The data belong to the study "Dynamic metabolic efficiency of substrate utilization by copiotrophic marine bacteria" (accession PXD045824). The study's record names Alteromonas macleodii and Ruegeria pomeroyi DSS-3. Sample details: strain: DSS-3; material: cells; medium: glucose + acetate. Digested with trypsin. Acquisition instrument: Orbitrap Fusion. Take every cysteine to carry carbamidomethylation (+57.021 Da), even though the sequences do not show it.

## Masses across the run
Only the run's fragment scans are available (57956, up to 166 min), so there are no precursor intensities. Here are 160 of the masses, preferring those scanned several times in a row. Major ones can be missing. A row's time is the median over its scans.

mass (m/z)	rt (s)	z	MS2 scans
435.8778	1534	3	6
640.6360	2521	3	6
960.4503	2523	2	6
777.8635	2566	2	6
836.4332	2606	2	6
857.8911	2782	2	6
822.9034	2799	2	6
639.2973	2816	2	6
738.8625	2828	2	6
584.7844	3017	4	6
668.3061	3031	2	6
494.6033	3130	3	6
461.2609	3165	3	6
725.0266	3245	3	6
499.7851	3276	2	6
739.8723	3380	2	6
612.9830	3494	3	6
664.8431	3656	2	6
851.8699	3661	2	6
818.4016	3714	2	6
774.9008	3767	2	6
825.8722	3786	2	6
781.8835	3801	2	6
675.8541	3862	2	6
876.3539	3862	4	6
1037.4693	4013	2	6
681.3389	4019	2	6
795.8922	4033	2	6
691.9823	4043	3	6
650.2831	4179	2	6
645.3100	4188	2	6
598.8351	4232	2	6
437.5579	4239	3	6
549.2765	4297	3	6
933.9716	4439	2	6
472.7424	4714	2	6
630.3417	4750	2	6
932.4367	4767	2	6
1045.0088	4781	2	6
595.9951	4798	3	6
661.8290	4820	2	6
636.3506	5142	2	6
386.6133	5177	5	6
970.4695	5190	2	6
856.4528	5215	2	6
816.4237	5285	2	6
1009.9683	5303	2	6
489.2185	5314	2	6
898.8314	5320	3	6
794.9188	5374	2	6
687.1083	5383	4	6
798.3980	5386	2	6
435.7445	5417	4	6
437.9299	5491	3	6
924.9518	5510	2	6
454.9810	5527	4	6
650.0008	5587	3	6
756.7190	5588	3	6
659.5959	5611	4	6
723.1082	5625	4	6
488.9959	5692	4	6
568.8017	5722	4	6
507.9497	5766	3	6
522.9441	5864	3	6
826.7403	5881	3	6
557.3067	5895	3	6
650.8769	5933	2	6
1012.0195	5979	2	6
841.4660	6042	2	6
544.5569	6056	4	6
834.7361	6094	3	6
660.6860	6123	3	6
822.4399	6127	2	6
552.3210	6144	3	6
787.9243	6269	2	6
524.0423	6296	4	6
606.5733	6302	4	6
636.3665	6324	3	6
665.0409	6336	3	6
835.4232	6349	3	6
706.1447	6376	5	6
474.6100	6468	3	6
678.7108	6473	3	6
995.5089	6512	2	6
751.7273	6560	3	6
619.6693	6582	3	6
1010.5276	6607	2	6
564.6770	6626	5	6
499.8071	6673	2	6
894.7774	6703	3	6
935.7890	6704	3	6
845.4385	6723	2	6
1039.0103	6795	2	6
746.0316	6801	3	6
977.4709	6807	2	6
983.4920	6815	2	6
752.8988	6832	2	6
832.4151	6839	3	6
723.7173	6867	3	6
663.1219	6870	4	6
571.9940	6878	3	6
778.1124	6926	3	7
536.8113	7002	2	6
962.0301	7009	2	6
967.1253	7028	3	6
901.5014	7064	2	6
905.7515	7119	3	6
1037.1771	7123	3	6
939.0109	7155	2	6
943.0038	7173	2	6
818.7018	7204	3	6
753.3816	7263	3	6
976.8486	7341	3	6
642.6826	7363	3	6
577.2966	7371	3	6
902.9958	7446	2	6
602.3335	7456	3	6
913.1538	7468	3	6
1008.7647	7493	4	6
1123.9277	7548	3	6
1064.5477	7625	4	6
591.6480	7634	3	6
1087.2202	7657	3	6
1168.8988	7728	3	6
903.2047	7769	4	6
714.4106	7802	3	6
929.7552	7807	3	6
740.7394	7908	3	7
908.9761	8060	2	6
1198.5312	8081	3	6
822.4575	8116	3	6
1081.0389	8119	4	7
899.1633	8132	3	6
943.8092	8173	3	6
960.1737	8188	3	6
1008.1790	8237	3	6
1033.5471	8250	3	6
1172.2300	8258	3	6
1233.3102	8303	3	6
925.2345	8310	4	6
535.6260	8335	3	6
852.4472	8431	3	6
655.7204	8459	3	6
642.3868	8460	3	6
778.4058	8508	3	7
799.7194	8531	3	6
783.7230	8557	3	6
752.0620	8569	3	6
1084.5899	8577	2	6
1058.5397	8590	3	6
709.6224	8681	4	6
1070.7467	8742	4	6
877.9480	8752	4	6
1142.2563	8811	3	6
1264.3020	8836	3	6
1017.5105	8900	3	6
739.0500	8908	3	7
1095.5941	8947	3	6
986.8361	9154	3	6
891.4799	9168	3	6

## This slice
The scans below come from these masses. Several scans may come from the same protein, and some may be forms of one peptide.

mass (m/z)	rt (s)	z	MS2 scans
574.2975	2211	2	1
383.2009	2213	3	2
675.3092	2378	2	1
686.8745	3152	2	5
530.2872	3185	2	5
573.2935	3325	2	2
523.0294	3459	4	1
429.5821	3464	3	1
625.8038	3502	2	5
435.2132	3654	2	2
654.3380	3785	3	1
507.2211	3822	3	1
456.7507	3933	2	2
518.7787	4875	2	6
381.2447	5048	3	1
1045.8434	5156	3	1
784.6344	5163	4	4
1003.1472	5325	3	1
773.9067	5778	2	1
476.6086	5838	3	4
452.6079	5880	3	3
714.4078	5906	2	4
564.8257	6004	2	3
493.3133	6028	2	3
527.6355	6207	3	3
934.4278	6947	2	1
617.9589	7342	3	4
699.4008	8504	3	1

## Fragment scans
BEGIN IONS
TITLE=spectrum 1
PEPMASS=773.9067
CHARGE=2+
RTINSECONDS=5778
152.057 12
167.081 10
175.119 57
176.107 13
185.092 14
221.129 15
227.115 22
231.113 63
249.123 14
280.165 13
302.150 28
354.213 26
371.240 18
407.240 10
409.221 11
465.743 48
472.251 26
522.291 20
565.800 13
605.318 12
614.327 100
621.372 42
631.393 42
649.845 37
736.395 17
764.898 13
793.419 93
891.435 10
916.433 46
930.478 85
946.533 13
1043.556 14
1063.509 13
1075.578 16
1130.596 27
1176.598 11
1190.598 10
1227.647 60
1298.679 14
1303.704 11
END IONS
Marked peaks: {"175.119": "y1", "409.221": "y3", "621.372": "y5", "736.395": "y6", "793.419": "y7", "930.478": "y8", "465.743": "y8²⁺", "1043.556": "y9", "1130.596": "y10", "565.800": "y10²⁺", "1227.647": "y11", "614.327": "y11²⁺", "1298.679": "y12", "649.845": "y12²⁺", "249.123": "b2", "605.318": "y11-H2O²⁺", "231.113": "b2-H2O", "302.150": "b3-H2O", "221.129": "a2", "764.898": "precursor-H2O²⁺", "167.081": "PS-H2O internal", "185.092": "PS internal"}
Candidates, best first: {"FTAPSLHGDVLSFR": "high, 99%"}

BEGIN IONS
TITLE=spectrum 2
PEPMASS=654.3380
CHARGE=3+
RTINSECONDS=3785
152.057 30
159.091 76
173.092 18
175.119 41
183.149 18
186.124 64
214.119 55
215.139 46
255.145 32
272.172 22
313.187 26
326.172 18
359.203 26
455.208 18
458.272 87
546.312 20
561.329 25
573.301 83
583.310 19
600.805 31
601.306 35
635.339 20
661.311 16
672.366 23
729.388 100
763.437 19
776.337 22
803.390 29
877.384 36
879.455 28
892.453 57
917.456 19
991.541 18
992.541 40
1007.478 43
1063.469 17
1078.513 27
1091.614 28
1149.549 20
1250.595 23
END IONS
Marked peaks: {"175.119": "y1", "272.172": "y2", "359.203": "y3", "458.272": "y4", "573.301": "y5", "672.366": "y6", "729.388": "y7", "892.453": "y8", "1007.478": "y9", "1078.513": "y10", "1149.549": "y11", "1250.595": "y12", "583.310": "b5", "255.145": "y2-NH3", "173.092": "TA internal", "326.172": "PLD internal"}
Candidates, best first: {"KPLDEKTAADYGVDVSPR": "high, 99%"}

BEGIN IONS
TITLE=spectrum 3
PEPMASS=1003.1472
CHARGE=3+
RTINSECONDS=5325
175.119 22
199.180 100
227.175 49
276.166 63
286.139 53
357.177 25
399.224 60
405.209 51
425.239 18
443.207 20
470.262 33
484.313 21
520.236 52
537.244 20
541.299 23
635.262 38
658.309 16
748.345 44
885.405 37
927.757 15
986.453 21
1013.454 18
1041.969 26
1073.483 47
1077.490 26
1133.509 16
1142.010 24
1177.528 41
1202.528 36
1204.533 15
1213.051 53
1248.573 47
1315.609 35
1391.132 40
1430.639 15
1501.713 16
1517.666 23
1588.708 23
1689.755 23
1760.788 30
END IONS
Marked peaks: {"175.119": "y1", "276.166": "y2", "405.209": "y3", "520.236": "y4", "635.262": "y5", "748.345": "y6", "885.405": "y7", "443.207": "y7²⁺", "986.453": "y8", "1073.483": "y9", "537.244": "y9²⁺", "1202.528": "y10", "1315.609": "y11", "658.309": "y11²⁺", "1430.639": "y12", "1517.666": "y13", "1588.708": "y14", "1689.755": "y15", "1760.788": "y16", "1013.454": "y18²⁺", "1041.969": "y19²⁺", "1077.490": "y20²⁺", "1142.010": "y21²⁺", "1177.528": "y22²⁺", "1213.051": "y23²⁺", "1248.573": "y24²⁺", "1391.132": "y27²⁺", "927.757": "y27³⁺", "227.175": "b2", "399.224": "b4", "1204.533": "y23-NH3²⁺", "199.180": "a2", "286.139": "LGD internal", "357.177": "GDLA internal"}
Candidates, best first: {"LLGDLAAAEAGHQATASDLESTHLDDETR": "high, 99%"}

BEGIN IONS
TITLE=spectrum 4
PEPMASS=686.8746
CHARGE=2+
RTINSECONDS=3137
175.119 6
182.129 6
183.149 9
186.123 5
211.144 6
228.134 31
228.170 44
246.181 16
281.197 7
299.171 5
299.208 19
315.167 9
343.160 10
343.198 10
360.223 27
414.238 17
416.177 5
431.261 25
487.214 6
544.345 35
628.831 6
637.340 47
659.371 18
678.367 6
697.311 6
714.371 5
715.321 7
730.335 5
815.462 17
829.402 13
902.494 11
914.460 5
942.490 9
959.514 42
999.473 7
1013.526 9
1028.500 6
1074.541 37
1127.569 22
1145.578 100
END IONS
Marked peaks: {"246.181": "y2", "360.223": "y3", "431.261": "y4", "544.345": "y5", "659.371": "y6", "815.462": "y8", "902.494": "y9", "959.514": "y10", "1074.541": "y11", "1145.578": "y12", "637.340": "y13²⁺", "228.170": "b2", "299.208": "b3", "414.238": "b4", "714.371": "b8", "829.402": "b9", "942.490": "b10", "1013.526": "b11", "1127.569": "b12", "343.198": "y3-NH3", "628.831": "y13-NH3²⁺", "211.144": "b2-NH3", "281.197": "b3-H2O", "678.367": "precursor-NH3²⁺", "299.171": "LAN internal", "315.167": "KAD internal"}
Candidates, best first: {"VKADGSGVDLANVK": "high, 99%"}

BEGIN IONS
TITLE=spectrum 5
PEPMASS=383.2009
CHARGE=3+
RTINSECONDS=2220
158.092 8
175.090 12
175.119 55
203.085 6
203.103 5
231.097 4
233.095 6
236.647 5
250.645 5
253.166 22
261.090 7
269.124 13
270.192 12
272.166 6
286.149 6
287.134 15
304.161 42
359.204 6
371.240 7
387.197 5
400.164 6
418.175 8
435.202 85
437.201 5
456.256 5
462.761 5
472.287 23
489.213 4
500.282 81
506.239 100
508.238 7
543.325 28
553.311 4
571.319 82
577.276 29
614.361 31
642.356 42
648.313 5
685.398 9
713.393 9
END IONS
Marked peaks: {"175.119": "y1", "304.161": "y2", "435.202": "y3", "506.239": "y4", "577.276": "y5", "648.313": "y6", "270.192": "b2", "371.240": "b3", "500.282": "b4", "250.645": "b4²⁺", "571.319": "b5", "642.356": "b6", "713.393": "b7", "158.092": "y1-NH3", "286.149": "y2-H2O", "287.134": "y2-NH3", "418.175": "y3-NH3", "489.213": "y4-NH3", "253.166": "b2-NH3", "553.311": "b5-H2O", "472.287": "a4", "543.325": "a5", "614.361": "a6", "685.398": "a7", "175.090": "AM-CO internal", "203.085": "AM internal", "203.103": "TE-CO internal", "231.097": "TE internal", "233.095": "ME-CO internal", "261.090": "ME internal", "387.197": "RTE internal"}
Candidates, best first: {"IRTEAAAMER": "high, 99%"}

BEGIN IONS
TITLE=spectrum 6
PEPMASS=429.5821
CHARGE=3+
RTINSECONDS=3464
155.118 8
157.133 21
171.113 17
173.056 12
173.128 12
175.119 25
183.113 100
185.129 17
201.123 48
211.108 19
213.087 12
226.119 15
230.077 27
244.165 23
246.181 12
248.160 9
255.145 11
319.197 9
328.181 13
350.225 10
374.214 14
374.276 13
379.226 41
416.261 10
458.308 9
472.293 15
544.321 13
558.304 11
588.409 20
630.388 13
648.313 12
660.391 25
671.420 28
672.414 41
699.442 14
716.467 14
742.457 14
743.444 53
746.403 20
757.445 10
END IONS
Marked peaks: {"246.181": "y2", "374.276": "y3", "588.409": "y5", "716.467": "y6", "699.442": "y6-NH3", "350.225": "y6-NH3²⁺", "211.108": "b2-H2O", "201.123": "a2", "230.077": "DGG internal"}
Candidates, best first: {"EVDGGLQTIKVK": "fairly high, 90%"}

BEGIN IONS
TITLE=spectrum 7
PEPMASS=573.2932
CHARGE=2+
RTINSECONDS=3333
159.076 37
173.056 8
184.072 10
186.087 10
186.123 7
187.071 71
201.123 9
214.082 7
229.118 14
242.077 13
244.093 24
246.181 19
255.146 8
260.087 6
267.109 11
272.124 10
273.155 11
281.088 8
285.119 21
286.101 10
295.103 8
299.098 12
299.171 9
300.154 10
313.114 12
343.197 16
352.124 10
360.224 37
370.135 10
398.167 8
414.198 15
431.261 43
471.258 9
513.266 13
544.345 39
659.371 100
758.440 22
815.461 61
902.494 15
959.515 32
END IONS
Relative to scan 4, the neutral mass is about 227.16 Da lighter. Shared peaks include that scan's y2, y3, y4, y5, y6, y8, y9 and y10. Moved by the same mass: scan 4's b4 to 187.071 (b2 here).
Marked peaks: {"246.181": "y2", "360.224": "y3", "431.261": "y4", "544.345": "y5", "659.371": "y6", "758.440": "y7", "815.461": "y8", "902.494": "y9", "959.515": "y10", "187.071": "b2", "244.093": "b3", "343.197": "y3-NH3", "471.258": "y10-H2O²⁺", "313.114": "b4-H2O", "370.135": "b5-H2O", "159.076": "a2", "173.056": "DG internal", "186.087": "AN internal", "201.123": "DL-CO internal", "229.118": "DL internal", "242.077": "DGS-H2O internal", "260.087": "DGS internal", "272.124": "GVD internal", "299.171": "LAN internal", "300.154": "DLA internal", "414.198": "DLAN internal"}
Candidates, best first: {"ADGSGVDLANVK": "high, 99%"}

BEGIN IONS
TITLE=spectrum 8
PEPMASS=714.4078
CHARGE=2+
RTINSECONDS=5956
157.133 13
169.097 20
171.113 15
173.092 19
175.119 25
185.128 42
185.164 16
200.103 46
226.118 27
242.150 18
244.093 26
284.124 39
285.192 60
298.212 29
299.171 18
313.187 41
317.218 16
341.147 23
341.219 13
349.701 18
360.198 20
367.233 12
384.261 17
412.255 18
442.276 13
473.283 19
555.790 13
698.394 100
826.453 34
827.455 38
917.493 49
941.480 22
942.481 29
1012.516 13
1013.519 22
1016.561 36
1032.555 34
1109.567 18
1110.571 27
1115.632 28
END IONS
Marked peaks: {"317.218": "y3", "917.493": "y9", "1016.561": "y10", "1115.632": "y11", "200.103": "b3", "313.187": "b4", "412.255": "b5", "285.192": "a4", "384.261": "a5", "242.150": "AGI internal", "341.219": "AGIV internal"}
Candidates, best first: {"AAGIVVGSVDELVAK": "fairly high, 90%"}
Another precursor seems to contribute: TADQLLDLGTPADGAPQLGQR (3+, m/z 713.03): b2 173.092, y1 175.119, y3 360.198, y4 473.283, y6 698.394, y8 826.453, y9 941.480, y10 1012.516, y11 1109.567

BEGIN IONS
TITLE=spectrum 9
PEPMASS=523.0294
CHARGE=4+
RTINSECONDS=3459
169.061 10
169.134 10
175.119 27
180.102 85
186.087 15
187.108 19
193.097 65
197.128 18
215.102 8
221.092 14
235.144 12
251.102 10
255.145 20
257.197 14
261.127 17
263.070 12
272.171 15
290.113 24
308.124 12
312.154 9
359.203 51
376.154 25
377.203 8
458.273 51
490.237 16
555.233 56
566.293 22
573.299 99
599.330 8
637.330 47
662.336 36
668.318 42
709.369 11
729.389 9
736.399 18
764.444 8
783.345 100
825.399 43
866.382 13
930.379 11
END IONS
Relative to scan 2, the neutral mass is about 128.10 Da heavier. The peaks in common include scan 2's y1, y2, y3, y4, y5 and y7.
Marked peaks: {"175.119": "y1", "272.171": "y2", "359.203": "y3", "458.273": "y4", "573.299": "y5", "729.389": "y7", "257.197": "b2", "599.330": "b11²⁺", "709.369": "b13²⁺", "255.145": "y2-NH3"}
Candidates, best first: {"KKPLDEKTAADYGVDVSPR": "high, 99%"}
Another precursor seems to contribute: LM(+15.99)DLGCYR (2+, m/z 522.24): b2 261.127, b3 376.154, y4 555.233, y5 668.318, y6 783.345, y7 930.379

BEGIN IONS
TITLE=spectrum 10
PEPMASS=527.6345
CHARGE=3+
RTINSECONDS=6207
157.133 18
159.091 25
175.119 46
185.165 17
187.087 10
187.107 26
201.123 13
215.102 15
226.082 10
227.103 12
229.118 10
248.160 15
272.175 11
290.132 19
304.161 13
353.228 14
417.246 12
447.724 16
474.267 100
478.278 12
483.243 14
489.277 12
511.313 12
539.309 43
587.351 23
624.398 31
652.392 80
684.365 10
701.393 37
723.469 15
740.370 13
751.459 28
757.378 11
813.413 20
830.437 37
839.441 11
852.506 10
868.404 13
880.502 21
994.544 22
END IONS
Marked peaks: {"175.119": "y1", "304.161": "y2", "417.246": "y3", "474.267": "y4", "587.351": "y5", "701.393": "y6", "830.437": "y7", "353.228": "b3", "539.309": "b4", "652.392": "b5", "751.459": "b6", "880.502": "b7", "994.544": "b8", "684.365": "y6-NH3", "813.413": "y7-NH3", "511.313": "a4", "624.398": "a5", "723.469": "a6", "852.506": "a7", "201.123": "VE-CO internal", "229.118": "VE internal", "159.091": "Imm-W"}
Candidates, best first: {"RPVWLVENLGIER": "high, 99%"}

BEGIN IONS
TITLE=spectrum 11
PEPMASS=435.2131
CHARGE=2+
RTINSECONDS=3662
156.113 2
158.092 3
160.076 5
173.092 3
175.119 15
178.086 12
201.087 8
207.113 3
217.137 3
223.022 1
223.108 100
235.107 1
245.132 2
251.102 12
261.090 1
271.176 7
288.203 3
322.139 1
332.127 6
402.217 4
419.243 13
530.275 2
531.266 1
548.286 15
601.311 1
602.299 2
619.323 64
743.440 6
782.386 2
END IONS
Marked peaks: {"175.119": "y1", "288.203": "y2", "419.243": "y3", "548.286": "y4", "619.323": "y5", "782.386": "y6", "251.102": "b2", "322.139": "b3", "158.092": "y1-NH3", "271.176": "y2-NH3", "402.217": "y3-NH3", "530.275": "y4-H2O", "601.311": "y5-H2O", "602.299": "y5-NH3", "223.108": "a2", "173.092": "AE-CO internal", "201.087": "AE internal", "207.113": "YA-CO internal", "217.137": "ML-CO internal", "235.107": "YA internal", "245.132": "ML internal", "261.090": "EM internal", "332.127": "AEM internal"}
Candidates, best first: {"SYAEMLR": "high, 99%"}

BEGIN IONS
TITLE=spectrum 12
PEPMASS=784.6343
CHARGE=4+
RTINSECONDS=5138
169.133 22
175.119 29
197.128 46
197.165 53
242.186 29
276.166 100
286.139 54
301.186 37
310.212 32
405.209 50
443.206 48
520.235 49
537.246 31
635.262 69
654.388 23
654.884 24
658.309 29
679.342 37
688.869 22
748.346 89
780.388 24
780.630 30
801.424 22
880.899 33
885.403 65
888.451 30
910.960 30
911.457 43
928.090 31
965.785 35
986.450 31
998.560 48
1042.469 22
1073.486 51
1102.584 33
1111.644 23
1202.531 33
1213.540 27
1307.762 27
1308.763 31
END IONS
Compared with scan 3, this peptide measures about 128.09 Da heavier. Recurring here: scan 3's y6, y7, y7²⁺, y8, y9, y9²⁺, y10 and y11²⁺.
Marked peaks: {"175.119": "y1", "276.166": "y2", "405.209": "y3", "520.235": "y4", "635.262": "y5", "748.346": "y6", "885.403": "y7", "443.206": "y7²⁺", "986.450": "y8", "1073.486": "y9", "537.246": "y9²⁺", "1202.531": "y10", "658.309": "y11²⁺", "880.899": "y16²⁺", "242.186": "b2", "910.960": "b19²⁺", "169.133": "b3-H2O²⁺", "801.424": "b17-NH3²⁺", "286.139": "LGD internal", "911.457": "b19²⁺ iso1"}
Candidates, best first: {"KLLGDLAAAEAGHQATASDLESTHLDDETR": "fairly high, 90%"}

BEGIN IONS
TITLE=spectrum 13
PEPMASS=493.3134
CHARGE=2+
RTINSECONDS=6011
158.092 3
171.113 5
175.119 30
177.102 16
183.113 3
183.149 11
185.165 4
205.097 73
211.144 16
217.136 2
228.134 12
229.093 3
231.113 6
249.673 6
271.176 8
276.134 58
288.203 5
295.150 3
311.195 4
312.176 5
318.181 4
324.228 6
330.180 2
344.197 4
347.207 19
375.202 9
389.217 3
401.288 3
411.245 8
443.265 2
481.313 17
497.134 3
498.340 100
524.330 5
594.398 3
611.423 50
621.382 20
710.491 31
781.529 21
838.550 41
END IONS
Marked peaks: {"175.119": "y1", "288.203": "y2", "401.288": "y3", "498.340": "y4", "249.673": "y4²⁺", "611.423": "y5", "710.491": "y6", "781.529": "y7", "838.550": "y8", "205.097": "b2", "276.134": "b3", "375.202": "b4", "158.092": "y1-NH3", "271.176": "y2-NH3", "481.313": "y4-NH3", "594.398": "y5-NH3", "177.102": "a2", "347.207": "a4", "171.113": "AV internal", "183.149": "IP-CO internal", "211.144": "IP internal", "228.134": "GAV internal", "324.228": "IPL internal"}
Candidates, best first: {"FGAVIPLIR": "high, 99%"}

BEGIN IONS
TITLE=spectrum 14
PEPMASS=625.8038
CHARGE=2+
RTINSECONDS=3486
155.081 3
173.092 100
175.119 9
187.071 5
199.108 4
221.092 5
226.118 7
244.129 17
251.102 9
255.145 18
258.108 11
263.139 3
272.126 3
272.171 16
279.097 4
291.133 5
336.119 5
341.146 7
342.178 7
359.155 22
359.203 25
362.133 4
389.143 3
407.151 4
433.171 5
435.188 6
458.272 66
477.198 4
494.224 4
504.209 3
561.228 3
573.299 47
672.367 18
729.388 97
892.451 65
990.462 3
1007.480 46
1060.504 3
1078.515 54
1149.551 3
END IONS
Relative to scan 2, this peptide measures about 710.40 Da lighter. The peaks in common include that scan's y4, y5, y6, y7, y8, y9, y10 and y11.
Marked peaks: {"175.119": "y1", "272.171": "y2", "359.203": "y3", "458.272": "y4", "573.299": "y5", "672.367": "y6", "729.388": "y7", "892.451": "y8", "1007.480": "y9", "1078.515": "y10", "1149.551": "y11", "173.092": "b2", "244.129": "b3", "359.155": "b4", "255.145": "y2-NH3", "342.178": "y3-NH3", "1060.504": "y10-H2O", "155.081": "b2-H2O", "226.118": "b3-H2O", "341.146": "b4-H2O", "504.209": "b5-H2O", "561.228": "b6-H2O", "187.071": "AD internal", "221.092": "YG internal", "251.102": "DY-CO internal", "258.108": "AAD internal", "279.097": "DY internal", "336.119": "DYG internal", "435.188": "DYGV internal"}
Candidates, best first: {"TAADYGVDVSPR": "high, 99%"}

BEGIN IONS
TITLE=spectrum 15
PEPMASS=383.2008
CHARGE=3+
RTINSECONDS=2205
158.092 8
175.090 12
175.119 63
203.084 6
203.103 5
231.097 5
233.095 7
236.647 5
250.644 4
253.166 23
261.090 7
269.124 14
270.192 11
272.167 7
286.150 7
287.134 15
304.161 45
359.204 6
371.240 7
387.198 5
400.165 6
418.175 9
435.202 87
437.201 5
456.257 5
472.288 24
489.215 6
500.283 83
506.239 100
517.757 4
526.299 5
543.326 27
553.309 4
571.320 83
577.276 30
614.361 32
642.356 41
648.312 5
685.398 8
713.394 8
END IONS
The same precursor as scan 5 and at about the same time. The peaks in common include that scan's b6, b7, y1, y2, y3, y4, y5 and y6.
Marked peaks: {"175.119": "y1", "304.161": "y2", "435.202": "y3", "506.239": "y4", "577.276": "y5", "648.312": "y6", "517.757": "y9²⁺", "270.192": "b2", "371.240": "b3", "500.283": "b4", "250.644": "b4²⁺", "571.320": "b5", "642.356": "b6", "713.394": "b7", "158.092": "y1-NH3", "286.150": "y2-H2O", "287.134": "y2-NH3", "418.175": "y3-NH3", "489.215": "y4-NH3", "253.166": "b2-NH3", "553.309": "b5-H2O", "472.288": "a4", "543.326": "a5", "614.361": "a6", "685.398": "a7", "175.090": "AM-CO internal", "203.084": "AM internal", "203.103": "TE-CO internal", "231.097": "TE internal", "233.095": "ME-CO internal", "261.090": "ME internal", "387.198": "RTE internal"}
Candidates, best first: {"IRTEAAAMER": "high, 99%"}

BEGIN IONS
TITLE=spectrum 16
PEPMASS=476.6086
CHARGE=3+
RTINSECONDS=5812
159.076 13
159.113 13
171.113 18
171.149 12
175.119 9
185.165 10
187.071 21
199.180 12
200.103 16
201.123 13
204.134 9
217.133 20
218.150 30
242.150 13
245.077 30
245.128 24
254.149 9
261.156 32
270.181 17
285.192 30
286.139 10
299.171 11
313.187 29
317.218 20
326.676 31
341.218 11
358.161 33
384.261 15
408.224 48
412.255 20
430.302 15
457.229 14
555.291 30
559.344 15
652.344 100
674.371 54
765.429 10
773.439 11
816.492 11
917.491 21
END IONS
Same neutral mass as scan 8, at another charge, but 2 min earlier. Shared peaks include scan 8's b3, b4, b5, y3 and y9.
Marked peaks: {"218.150": "y2", "317.218": "y3", "159.113": "y3²⁺", "430.302": "y4", "559.344": "y5", "674.371": "y6", "773.439": "y7", "917.491": "y9", "200.103": "b3", "313.187": "b4", "412.255": "b5", "201.123": "y2-NH3", "285.192": "a4", "384.261": "a5", "242.150": "AGI internal", "270.181": "GIV internal", "341.218": "AGIV internal", "358.161": "DEL internal", "457.229": "VDEL internal"}
Candidates, best first: {"AAGIVVGSVDELVAK": "high, 99%"}
Another precursor seems to contribute: ADLPFFGGK (2+, m/z 476.25): b2 187.071, y2 204.134, y3 261.156, y4 408.224, y5 555.291, y6 652.344, y7 765.429

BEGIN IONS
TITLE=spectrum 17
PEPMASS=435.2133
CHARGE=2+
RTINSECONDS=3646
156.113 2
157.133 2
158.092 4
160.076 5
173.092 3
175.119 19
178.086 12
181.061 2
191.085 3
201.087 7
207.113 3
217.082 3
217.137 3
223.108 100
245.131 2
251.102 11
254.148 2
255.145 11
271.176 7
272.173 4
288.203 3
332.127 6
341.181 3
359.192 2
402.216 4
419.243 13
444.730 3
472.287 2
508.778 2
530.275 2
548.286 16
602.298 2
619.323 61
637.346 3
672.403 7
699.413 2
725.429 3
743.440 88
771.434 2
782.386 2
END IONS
The same precursor as scan 11 and at about the same time. Recurring here: that scan's b2, y1, y2, y3, y4, y5 and y6.
Marked peaks: {"175.119": "y1", "288.203": "y2", "419.243": "y3", "548.286": "y4", "619.323": "y5", "782.386": "y6", "251.102": "b2", "158.092": "y1-NH3", "271.176": "y2-NH3", "402.216": "y3-NH3", "530.275": "y4-H2O", "602.298": "y5-NH3", "223.108": "a2", "173.092": "AE-CO internal", "201.087": "AE internal", "217.137": "ML-CO internal", "245.131": "ML internal", "332.127": "AEM internal"}
Candidates, best first: {"SYAEMLR": "high, 99%"}

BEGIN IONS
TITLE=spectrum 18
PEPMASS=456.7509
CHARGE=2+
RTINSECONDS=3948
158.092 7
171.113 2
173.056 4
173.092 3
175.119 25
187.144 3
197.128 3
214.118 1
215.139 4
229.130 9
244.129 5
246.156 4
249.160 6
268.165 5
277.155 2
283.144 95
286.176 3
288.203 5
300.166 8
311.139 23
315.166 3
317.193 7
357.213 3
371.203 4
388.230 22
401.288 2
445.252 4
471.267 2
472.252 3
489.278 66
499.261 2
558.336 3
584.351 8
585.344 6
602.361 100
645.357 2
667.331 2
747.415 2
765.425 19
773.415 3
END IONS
Marked peaks: {"175.119": "y1", "246.156": "y2", "317.193": "y3", "388.230": "y4", "489.278": "y5", "602.361": "y6", "765.425": "y7", "311.139": "b2", "158.092": "y1-NH3", "229.130": "y2-NH3", "300.166": "y3-NH3", "371.203": "y4-NH3", "471.267": "y5-H2O", "472.252": "y5-NH3", "584.351": "y6-H2O", "747.415": "y7-H2O", "283.144": "a2", "173.092": "TA internal", "187.144": "LT-CO internal", "197.128": "LT-H2O internal", "214.118": "AAA internal", "215.139": "LT internal", "244.129": "TAA internal", "249.160": "YL-CO internal", "268.165": "LTA-H2O internal", "277.155": "YL internal", "286.176": "LTA internal", "315.166": "TAAA internal", "357.213": "LTAA internal"}
Candidates, best first: {"FYLTAAAR": "high, 99%"}

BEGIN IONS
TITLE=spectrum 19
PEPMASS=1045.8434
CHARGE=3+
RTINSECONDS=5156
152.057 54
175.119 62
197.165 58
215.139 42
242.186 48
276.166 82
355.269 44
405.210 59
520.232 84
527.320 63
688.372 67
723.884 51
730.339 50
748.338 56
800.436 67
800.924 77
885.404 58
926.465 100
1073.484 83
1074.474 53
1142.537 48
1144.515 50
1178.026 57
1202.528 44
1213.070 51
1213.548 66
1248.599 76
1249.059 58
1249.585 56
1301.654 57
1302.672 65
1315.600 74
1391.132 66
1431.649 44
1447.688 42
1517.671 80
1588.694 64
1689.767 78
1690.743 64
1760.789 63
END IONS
The same neutral mass as scan 12, at another charge and at about the same time. Shared peaks include that scan's y1, y2, y3, y4, y6, y7, y9 and y10.
Marked peaks: {"175.119": "y1", "276.166": "y2", "405.210": "y3", "520.232": "y4", "748.338": "y6", "885.404": "y7", "1073.484": "y9", "1202.528": "y10", "1315.600": "y11", "1517.671": "y13", "1588.694": "y14", "1689.767": "y15", "1760.789": "y16", "1391.132": "y27²⁺", "1447.688": "y28²⁺", "242.186": "b2", "355.269": "b3", "527.320": "b5", "688.372": "b14²⁺", "723.884": "b15²⁺", "730.339": "y6-H2O", "800.924": "b17-H2O²⁺"}
Candidates, best first: {"KLLGDLAAAEAGHQATASDLESTHLDDETR": "high, 99%"}

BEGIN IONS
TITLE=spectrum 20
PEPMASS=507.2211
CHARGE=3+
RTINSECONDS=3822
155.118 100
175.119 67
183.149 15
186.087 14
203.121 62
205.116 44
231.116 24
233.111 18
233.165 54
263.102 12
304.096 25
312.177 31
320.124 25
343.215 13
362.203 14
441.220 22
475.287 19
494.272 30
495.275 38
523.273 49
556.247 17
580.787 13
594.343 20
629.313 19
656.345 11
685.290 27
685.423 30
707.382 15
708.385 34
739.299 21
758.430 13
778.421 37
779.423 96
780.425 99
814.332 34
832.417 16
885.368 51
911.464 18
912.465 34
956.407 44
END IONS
Marked peaks: {"175.119": "y1", "312.177": "y2", "441.220": "y3", "556.247": "y4", "685.290": "y5", "814.332": "y6", "885.368": "y7", "956.407": "y8", "233.165": "a2", "304.096": "DGM internal", "320.124": "FDG internal"}
Candidates, best first: {"LFDGMAAEEDEHR": "high, 99%"}

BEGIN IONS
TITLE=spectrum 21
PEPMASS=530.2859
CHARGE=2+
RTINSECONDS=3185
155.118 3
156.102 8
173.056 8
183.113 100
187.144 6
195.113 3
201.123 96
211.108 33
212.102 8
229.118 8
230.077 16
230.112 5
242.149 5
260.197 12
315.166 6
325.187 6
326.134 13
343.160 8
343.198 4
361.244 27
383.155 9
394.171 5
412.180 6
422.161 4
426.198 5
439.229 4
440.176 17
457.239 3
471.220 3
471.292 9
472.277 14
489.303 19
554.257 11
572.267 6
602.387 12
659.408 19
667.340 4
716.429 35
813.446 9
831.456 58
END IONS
Marked peaks: {"260.197": "y2", "361.244": "y3", "489.303": "y4", "602.387": "y5", "659.408": "y6", "716.429": "y7", "831.456": "y8", "229.118": "b2", "471.292": "y4-H2O", "472.277": "y4-NH3", "813.446": "y8-H2O", "211.108": "b2-H2O", "326.134": "b3-H2O", "383.155": "b4-H2O", "440.176": "b5-H2O", "201.123": "a2", "173.056": "DG internal", "212.102": "QT-H2O internal", "230.077": "DGG internal", "230.112": "QT internal", "242.149": "LQ internal", "325.187": "LQT-H2O internal", "343.160": "DGGL internal", "343.198": "LQT internal"}
Candidates, best first: {"EVDGGLQTIK": "high, 99%"}

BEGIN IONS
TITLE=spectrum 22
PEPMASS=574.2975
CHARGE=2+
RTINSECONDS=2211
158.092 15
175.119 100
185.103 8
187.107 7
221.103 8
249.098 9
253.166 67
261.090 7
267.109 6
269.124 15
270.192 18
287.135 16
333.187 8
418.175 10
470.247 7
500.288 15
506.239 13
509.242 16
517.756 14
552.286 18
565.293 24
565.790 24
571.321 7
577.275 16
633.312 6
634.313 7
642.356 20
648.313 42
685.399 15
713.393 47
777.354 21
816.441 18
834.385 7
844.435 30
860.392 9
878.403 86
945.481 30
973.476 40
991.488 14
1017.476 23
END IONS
The same neutral mass as scan 15, in a different charge state and at about the same time. The peaks in common include scan 15's b5, b6, b7, y1, y4, y5, y6 and y9²⁺.
Marked peaks: {"175.119": "y1", "506.239": "y4", "577.275": "y5", "648.313": "y6", "777.354": "y7", "878.403": "y8", "517.756": "y9²⁺", "270.192": "b2", "500.288": "b4", "571.321": "b5", "642.356": "b6", "713.393": "b7", "844.435": "b8", "973.476": "b9", "158.092": "y1-NH3", "287.135": "y2-NH3", "418.175": "y3-NH3", "860.392": "y8-H2O", "1017.476": "y9-NH3", "509.242": "y9-NH3²⁺", "253.166": "b2-NH3", "685.399": "a7", "816.441": "a8", "945.481": "a9", "565.293": "precursor-H2O²⁺", "565.790": "precursor-NH3²⁺", "261.090": "ME internal"}
Candidates, best first: {"IRTEAAAMER": "high, 99%"}

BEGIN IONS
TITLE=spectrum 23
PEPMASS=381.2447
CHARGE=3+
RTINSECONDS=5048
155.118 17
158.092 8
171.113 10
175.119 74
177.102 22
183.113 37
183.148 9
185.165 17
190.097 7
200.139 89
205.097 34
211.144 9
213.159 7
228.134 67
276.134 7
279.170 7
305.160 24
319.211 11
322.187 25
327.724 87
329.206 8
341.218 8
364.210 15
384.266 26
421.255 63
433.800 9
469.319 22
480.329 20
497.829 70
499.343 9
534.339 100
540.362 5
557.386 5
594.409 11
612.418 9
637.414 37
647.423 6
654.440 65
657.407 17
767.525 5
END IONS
Against scan 13, the neutral mass is about 156.10 Da heavier. The peaks in common include that scan's b2, b3 and y1. Shifted by that mass, divided by the ion's charge: that scan's y3 to 557.386 (y4 here), y4 to 654.440 (y5 here), y4²⁺ to 327.724 (y5²⁺ here), y5 to 767.525 (y6 here).
Marked peaks: {"175.119": "y1", "557.386": "y4", "654.440": "y5", "327.724": "y5²⁺", "767.525": "y6", "384.266": "y6²⁺", "433.800": "y7²⁺", "469.319": "y8²⁺", "497.829": "y9²⁺", "205.097": "b2", "276.134": "b3", "158.092": "y1-NH3", "540.362": "y4-NH3", "637.414": "y5-NH3", "319.211": "y5-NH3²⁺", "177.102": "a2", "171.113": "AV internal", "183.148": "IP-CO internal", "185.165": "VI-CO internal", "211.144": "IP internal", "213.159": "VI internal", "228.134": "GAV internal", "341.218": "GAVI internal", "480.329": "PLIR internal"}
Candidates, best first: {"FGAVIPLIRR": "high, 99%"}

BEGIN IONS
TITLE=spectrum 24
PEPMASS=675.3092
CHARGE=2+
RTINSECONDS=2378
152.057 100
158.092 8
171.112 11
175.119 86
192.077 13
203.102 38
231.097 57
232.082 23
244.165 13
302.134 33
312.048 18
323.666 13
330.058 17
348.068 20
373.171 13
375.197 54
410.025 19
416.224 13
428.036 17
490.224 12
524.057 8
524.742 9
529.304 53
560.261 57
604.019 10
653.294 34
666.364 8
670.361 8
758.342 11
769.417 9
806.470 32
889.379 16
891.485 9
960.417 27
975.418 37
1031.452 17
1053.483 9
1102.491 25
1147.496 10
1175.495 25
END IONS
Marked peaks: {"175.119": "y1", "375.197": "y3", "490.224": "y4", "524.742": "y9²⁺", "560.261": "y10²⁺", "231.097": "b2", "302.134": "b3", "373.171": "b4", "975.418": "b9", "1175.495": "b11", "158.092": "y1-NH3", "758.342": "y6-NH3", "889.379": "y7-NH3", "960.417": "y8-NH3", "1031.452": "y9-NH3", "1102.491": "y10-NH3", "203.102": "a2", "1147.496": "a11"}
Candidates, best first: {"TEAAAMERDAER": "high, 99%"}

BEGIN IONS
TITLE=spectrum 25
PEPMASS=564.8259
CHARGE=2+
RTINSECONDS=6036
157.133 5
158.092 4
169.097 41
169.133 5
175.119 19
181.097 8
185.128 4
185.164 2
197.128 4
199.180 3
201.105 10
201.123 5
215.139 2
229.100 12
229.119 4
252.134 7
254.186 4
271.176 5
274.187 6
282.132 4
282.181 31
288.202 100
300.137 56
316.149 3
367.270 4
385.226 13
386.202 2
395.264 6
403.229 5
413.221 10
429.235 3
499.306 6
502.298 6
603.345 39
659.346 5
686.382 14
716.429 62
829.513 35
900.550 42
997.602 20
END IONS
Marked peaks: {"175.119": "y1", "288.202": "y2", "403.229": "y3", "502.298": "y4", "603.345": "y5", "716.429": "y6", "829.513": "y7", "900.550": "y8", "997.602": "y9", "499.306": "y9²⁺", "229.100": "b2", "300.137": "b3", "413.221": "b4", "158.092": "y1-NH3", "271.176": "y2-NH3", "386.202": "y3-NH3", "201.105": "a2", "385.226": "a4", "157.133": "AI-CO internal", "169.097": "PA internal", "185.128": "AI internal", "197.128": "IT-H2O internal", "201.123": "TV internal", "215.139": "IT internal", "229.119": "DL internal", "282.181": "PAI internal", "316.149": "TVD internal", "395.264": "PAII internal", "429.235": "ITVD internal"}
Candidates, best first: {"MPAIITVDLR": "high, 99%"}

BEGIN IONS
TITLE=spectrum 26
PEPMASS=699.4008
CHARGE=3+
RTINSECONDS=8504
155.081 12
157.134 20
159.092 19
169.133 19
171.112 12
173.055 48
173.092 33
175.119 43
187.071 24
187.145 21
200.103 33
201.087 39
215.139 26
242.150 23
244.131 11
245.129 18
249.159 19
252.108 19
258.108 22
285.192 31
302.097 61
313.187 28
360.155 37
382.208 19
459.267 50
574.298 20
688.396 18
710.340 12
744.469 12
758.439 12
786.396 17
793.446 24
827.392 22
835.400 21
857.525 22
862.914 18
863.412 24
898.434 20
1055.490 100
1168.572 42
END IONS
Marked peaks: {"793.446": "y16²⁺", "200.103": "b3", "313.187": "b4", "171.112": "y2-H2O", "285.192": "a4"}
Candidates, best first: {"AAGIVVGSVDELVAKLKEAGAV": "low, 60%"}
Another precursor seems to contribute: DGEAASFGGHIGYNFDLGNR (3+, m/z 699.65): b2 173.055, y1 175.119, b3 302.097, y4 459.267, y5 574.298, y7 835.400, y9 1055.490, y10 1168.572

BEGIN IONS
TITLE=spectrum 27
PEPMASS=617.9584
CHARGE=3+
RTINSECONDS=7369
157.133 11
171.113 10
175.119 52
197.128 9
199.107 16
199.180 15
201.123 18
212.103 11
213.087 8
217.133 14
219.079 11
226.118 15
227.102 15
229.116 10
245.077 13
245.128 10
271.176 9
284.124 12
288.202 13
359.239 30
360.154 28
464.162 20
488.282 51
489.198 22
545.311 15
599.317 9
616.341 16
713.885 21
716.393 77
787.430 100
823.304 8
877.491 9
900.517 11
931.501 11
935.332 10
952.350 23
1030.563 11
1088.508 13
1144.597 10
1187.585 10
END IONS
Marked peaks: {"175.119": "y1", "288.202": "y2", "359.239": "y3", "488.282": "y4", "716.393": "y6", "787.430": "y7", "900.517": "y8", "219.079": "b2", "464.162": "b4", "823.304": "b7", "952.350": "b8", "271.176": "y2-NH3", "599.317": "y5-H2O", "935.332": "b8-NH3", "171.113": "AV internal", "201.123": "VE-CO internal", "212.103": "NP internal", "217.133": "PF-CO internal", "229.116": "VE internal", "245.077": "DE internal", "245.128": "PF internal", "360.154": "PFD internal", "489.198": "PFDE internal"}
Candidates, best first: {"MSMNPFDEIAVEEAIR": "high, 99%"}

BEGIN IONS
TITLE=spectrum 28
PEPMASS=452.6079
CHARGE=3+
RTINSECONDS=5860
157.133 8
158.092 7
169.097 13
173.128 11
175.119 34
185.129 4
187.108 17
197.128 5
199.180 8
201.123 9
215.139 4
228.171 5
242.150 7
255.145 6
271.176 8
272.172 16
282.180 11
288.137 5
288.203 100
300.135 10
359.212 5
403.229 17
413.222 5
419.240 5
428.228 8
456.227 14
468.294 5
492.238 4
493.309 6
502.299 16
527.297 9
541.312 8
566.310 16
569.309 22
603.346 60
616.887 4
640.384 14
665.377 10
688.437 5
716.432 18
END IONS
Relative to scan 25, the neutral mass is about 227.16 Da heavier. Recurring here: that scan's y1, y2, y3, y4, y5 and y6. Moved by the same mass: scan 25's b3 to 527.297 (b5 here), b4 to 640.384 (b6 here).
Marked peaks: {"175.119": "y1", "288.203": "y2", "403.229": "y3", "502.299": "y4", "603.346": "y5", "716.432": "y6", "228.171": "b2", "359.212": "b3", "527.297": "b5", "640.384": "b6", "158.092": "y1-NH3", "271.176": "y2-NH3", "255.145": "b5-H2O²⁺", "468.294": "b9-H2O²⁺", "157.133": "AI-CO internal", "169.097": "PA internal", "173.128": "TV-CO internal", "185.129": "AI internal", "197.128": "IT-H2O internal", "201.123": "TV internal", "215.139": "IT internal", "282.180": "PAI internal", "300.135": "MPA internal", "413.222": "MPAI internal"}
Candidates, best first: {"VKMPAIITVDLR": "high, 99%"}

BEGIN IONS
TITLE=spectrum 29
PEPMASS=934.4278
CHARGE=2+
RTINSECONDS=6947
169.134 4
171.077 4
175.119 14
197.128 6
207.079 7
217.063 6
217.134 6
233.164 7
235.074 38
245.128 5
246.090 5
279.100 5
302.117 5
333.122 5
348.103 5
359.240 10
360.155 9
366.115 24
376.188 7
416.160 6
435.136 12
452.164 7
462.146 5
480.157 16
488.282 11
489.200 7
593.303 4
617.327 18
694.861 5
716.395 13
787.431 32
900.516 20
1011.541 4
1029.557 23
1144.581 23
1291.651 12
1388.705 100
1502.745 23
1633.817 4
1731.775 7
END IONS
Compared with scan 27, this peptide measures about 15.99 Da heavier. Recurring here: scan 27's y1, y3, y4, y6, y7 and y8. Shifted by that mass: scan 27's b4 to 480.157.
Marked peaks: {"175.119": "y1", "359.240": "y3", "488.282": "y4", "617.327": "y5", "716.395": "y6", "787.431": "y7", "900.516": "y8", "1029.557": "y9", "1144.581": "y10", "1291.651": "y11", "1388.705": "y12", "694.861": "y12²⁺", "1502.745": "y13", "235.074": "b2", "366.115": "b3", "480.157": "b4", "1011.541": "y9-H2O", "171.077": "b2-CH4SO", "217.063": "b2-H2O", "302.117": "b3-CH4SO", "348.103": "b3-H2O", "416.160": "b4-CH4SO", "462.146": "b4-H2O", "207.079": "a2", "452.164": "a4", "217.134": "PF-CO internal", "245.128": "PF internal", "246.090": "MN internal", "333.122": "SMN internal", "360.155": "PFD internal", "489.200": "PFDE internal"}
Candidates, best first: {"M(+15.99)SMNPFDEIAVEEAIR": "high, 98%"}

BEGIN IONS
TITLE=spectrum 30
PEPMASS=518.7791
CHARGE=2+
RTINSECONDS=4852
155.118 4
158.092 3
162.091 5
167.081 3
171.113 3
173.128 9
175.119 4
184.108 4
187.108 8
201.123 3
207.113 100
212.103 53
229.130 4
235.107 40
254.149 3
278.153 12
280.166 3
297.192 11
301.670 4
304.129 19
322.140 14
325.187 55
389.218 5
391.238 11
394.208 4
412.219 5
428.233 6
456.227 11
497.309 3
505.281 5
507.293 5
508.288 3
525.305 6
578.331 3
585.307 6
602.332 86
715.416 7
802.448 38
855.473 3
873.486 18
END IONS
Marked peaks: {"278.153": "y2", "391.238": "y3", "505.281": "y4", "602.332": "y5", "301.670": "y5²⁺", "715.416": "y6", "802.448": "y7", "873.486": "y8", "235.107": "b2", "322.140": "b3", "585.307": "y5-NH3", "855.473": "y8-H2O", "304.129": "b3-H2O", "207.113": "a2", "173.128": "SL-CO internal", "184.108": "PN-CO internal", "201.123": "SL internal", "212.103": "PN internal", "325.187": "LPN internal", "412.219": "SLPN internal", "456.227": "PNIM internal"}
Candidates, best first: {"YASLPNIMK": "high, 99%"}

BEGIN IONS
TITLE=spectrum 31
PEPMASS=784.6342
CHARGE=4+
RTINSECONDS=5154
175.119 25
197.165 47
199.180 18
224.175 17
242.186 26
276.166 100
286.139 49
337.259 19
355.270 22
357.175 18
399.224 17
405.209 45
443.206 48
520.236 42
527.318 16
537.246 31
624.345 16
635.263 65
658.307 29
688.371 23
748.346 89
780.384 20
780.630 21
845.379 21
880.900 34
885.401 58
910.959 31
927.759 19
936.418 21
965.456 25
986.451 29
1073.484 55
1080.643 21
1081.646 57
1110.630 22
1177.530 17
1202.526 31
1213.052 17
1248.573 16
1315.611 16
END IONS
The same precursor as scan 12 and at about the same time. Shared peaks include that scan's y7, y7²⁺, y8, y9, y9²⁺, y10, y11²⁺ and y16²⁺.
Marked peaks: {"175.119": "y1", "276.166": "y2", "405.209": "y3", "520.236": "y4", "635.263": "y5", "748.346": "y6", "885.401": "y7", "443.206": "y7²⁺", "986.451": "y8", "1073.484": "y9", "537.246": "y9²⁺", "1202.526": "y10", "1315.611": "y11", "658.307": "y11²⁺", "845.379": "y15²⁺", "880.900": "y16²⁺", "1177.530": "y22²⁺", "1213.052": "y23²⁺", "1248.573": "y24²⁺", "927.759": "y27³⁺", "965.456": "y28³⁺", "242.186": "b2", "355.270": "b3", "527.318": "b5", "624.345": "b13²⁺", "688.371": "b14²⁺", "910.959": "b19²⁺", "936.418": "y17-NH3²⁺", "224.175": "b2-H2O", "337.259": "b3-H2O", "780.384": "precursor-NH3⁴⁺", "286.139": "LGD internal", "357.175": "GDLA internal", "399.224": "LLGD internal", "780.630": "precursor-NH3⁴⁺ iso1"}
Candidates, best first: {"KLLGDLAAAEAGHQATASDLESTHLDDETR": "high, 99%"}

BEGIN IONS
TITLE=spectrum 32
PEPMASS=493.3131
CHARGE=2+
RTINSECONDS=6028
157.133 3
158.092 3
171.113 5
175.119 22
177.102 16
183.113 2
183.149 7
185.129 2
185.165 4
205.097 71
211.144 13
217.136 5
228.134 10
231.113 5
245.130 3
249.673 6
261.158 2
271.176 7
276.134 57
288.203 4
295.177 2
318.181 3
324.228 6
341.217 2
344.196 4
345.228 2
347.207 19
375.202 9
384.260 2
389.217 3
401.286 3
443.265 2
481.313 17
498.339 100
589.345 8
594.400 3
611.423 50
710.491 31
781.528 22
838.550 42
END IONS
Same precursor as scan 13 and at about the same time. Shared peaks include scan 13's y2, y3, y4, y4²⁺, y5, y6, y7 and y8.
Marked peaks: {"175.119": "y1", "288.203": "y2", "401.286": "y3", "498.339": "y4", "249.673": "y4²⁺", "611.423": "y5", "710.491": "y6", "781.528": "y7", "838.550": "y8", "205.097": "b2", "276.134": "b3", "375.202": "b4", "158.092": "y1-NH3", "271.176": "y2-NH3", "384.260": "y3-NH3", "481.313": "y4-NH3", "594.400": "y5-NH3", "177.102": "a2", "347.207": "a4", "171.113": "AV internal", "183.149": "IP-CO internal", "211.144": "IP internal", "228.134": "GAV internal", "324.228": "IPL internal", "341.217": "GAVI internal"}
Candidates, best first: {"FGAVIPLIR": "high, 99%"}

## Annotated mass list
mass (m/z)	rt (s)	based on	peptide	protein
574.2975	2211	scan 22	IRTEAAAMER	Rubrerythrin diiron-binding domain-containing protein (Q5LLS9)
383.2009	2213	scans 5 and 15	IRTEAAAMER	Rubrerythrin diiron-binding domain-containing protein (Q5LLS9)
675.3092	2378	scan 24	TEAAAMERDAER	Rubrerythrin diiron-binding domain-containing protein (Q5LLS9)
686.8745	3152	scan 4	VKADGSGVDLANVK	etfB
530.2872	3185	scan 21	EVDGGLQTIK	etfB
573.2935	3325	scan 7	ADGSGVDLANVK	etfB
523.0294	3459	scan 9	KKPLDEKTAADYGVDVSPR	etfB
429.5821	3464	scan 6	EVDGGLQTIKVK	etfB
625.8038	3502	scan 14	TAADYGVDVSPR	etfB
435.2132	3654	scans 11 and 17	SYAEMLR	Rubrerythrin diiron-binding domain-containing protein (Q5LLS9)
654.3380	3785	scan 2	KPLDEKTAADYGVDVSPR	etfB
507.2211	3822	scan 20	LFDGMAAEEDEHR	Rubrerythrin diiron-binding domain-containing protein (Q5LLS9)
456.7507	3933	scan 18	FYLTAAAR	Rubrerythrin diiron-binding domain-containing protein (Q5LLS9)
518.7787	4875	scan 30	YASLPNIMK	etfB
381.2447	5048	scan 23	FGAVIPLIRR	Rubrerythrin diiron-binding domain-containing protein (Q5LLS9)
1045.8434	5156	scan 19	KLLGDLAAAEAGHQATASDLESTHLDDETR	Rubrerythrin diiron-binding domain-containing protein (Q5LLS9)
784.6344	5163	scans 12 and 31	KLLGDLAAAEAGHQATASDLESTHLDDETR	Rubrerythrin diiron-binding domain-containing protein (Q5LLS9)
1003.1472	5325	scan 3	LLGDLAAAEAGHQATASDLESTHLDDETR	Rubrerythrin diiron-binding domain-containing protein (Q5LLS9)
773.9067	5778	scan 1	FTAPSLHGDVLSFR	Thioesterase family protein (Q5LVB6)
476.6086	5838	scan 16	AAGIVVGSVDELVAK	etfB
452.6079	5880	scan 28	VKMPAIITVDLR	etfB
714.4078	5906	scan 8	AAGIVVGSVDELVAK	etfB
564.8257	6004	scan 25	MPAIITVDLR	etfB
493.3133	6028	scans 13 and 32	FGAVIPLIR	Rubrerythrin diiron-binding domain-containing protein (Q5LLS9)
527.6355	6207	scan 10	RPVWLVENLGIER	Rubrerythrin diiron-binding domain-containing protein (Q5LLS9)
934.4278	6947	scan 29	M(+15.99)SMNPFDEIAVEEAIR	etfB
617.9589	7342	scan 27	MSMNPFDEIAVEEAIR	etfB
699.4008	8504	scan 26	AAGIVVGSVDELVAKLKEAGAV (uncertain)	etfB, if the peptide is right

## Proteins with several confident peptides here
- Scans 2, 4, 6, 7, 8, 9, 14, 16, 21, 25, 27, 28, 29 and 30: 12 peptides of Electron transfer flavoprotein subunit beta (etfB, Q5LVI1). These scans cover residues 19-48, 162-183, 189-197, 200-218 and 231-245 of its 252 residues. Scan 26 may belong here too.
- Scans 3, 5, 10, 11, 12, 13, 15, 17, 18, 19, 20, 22, 23, 24, 31 and 32: 10 peptides of Rubrerythrin diiron-binding domain-containing protein (SPO3842, Q5LLS9). These scans cover residues 35-41, 50-62, 73-82, 92-126 and 134-163 of its 324 residues.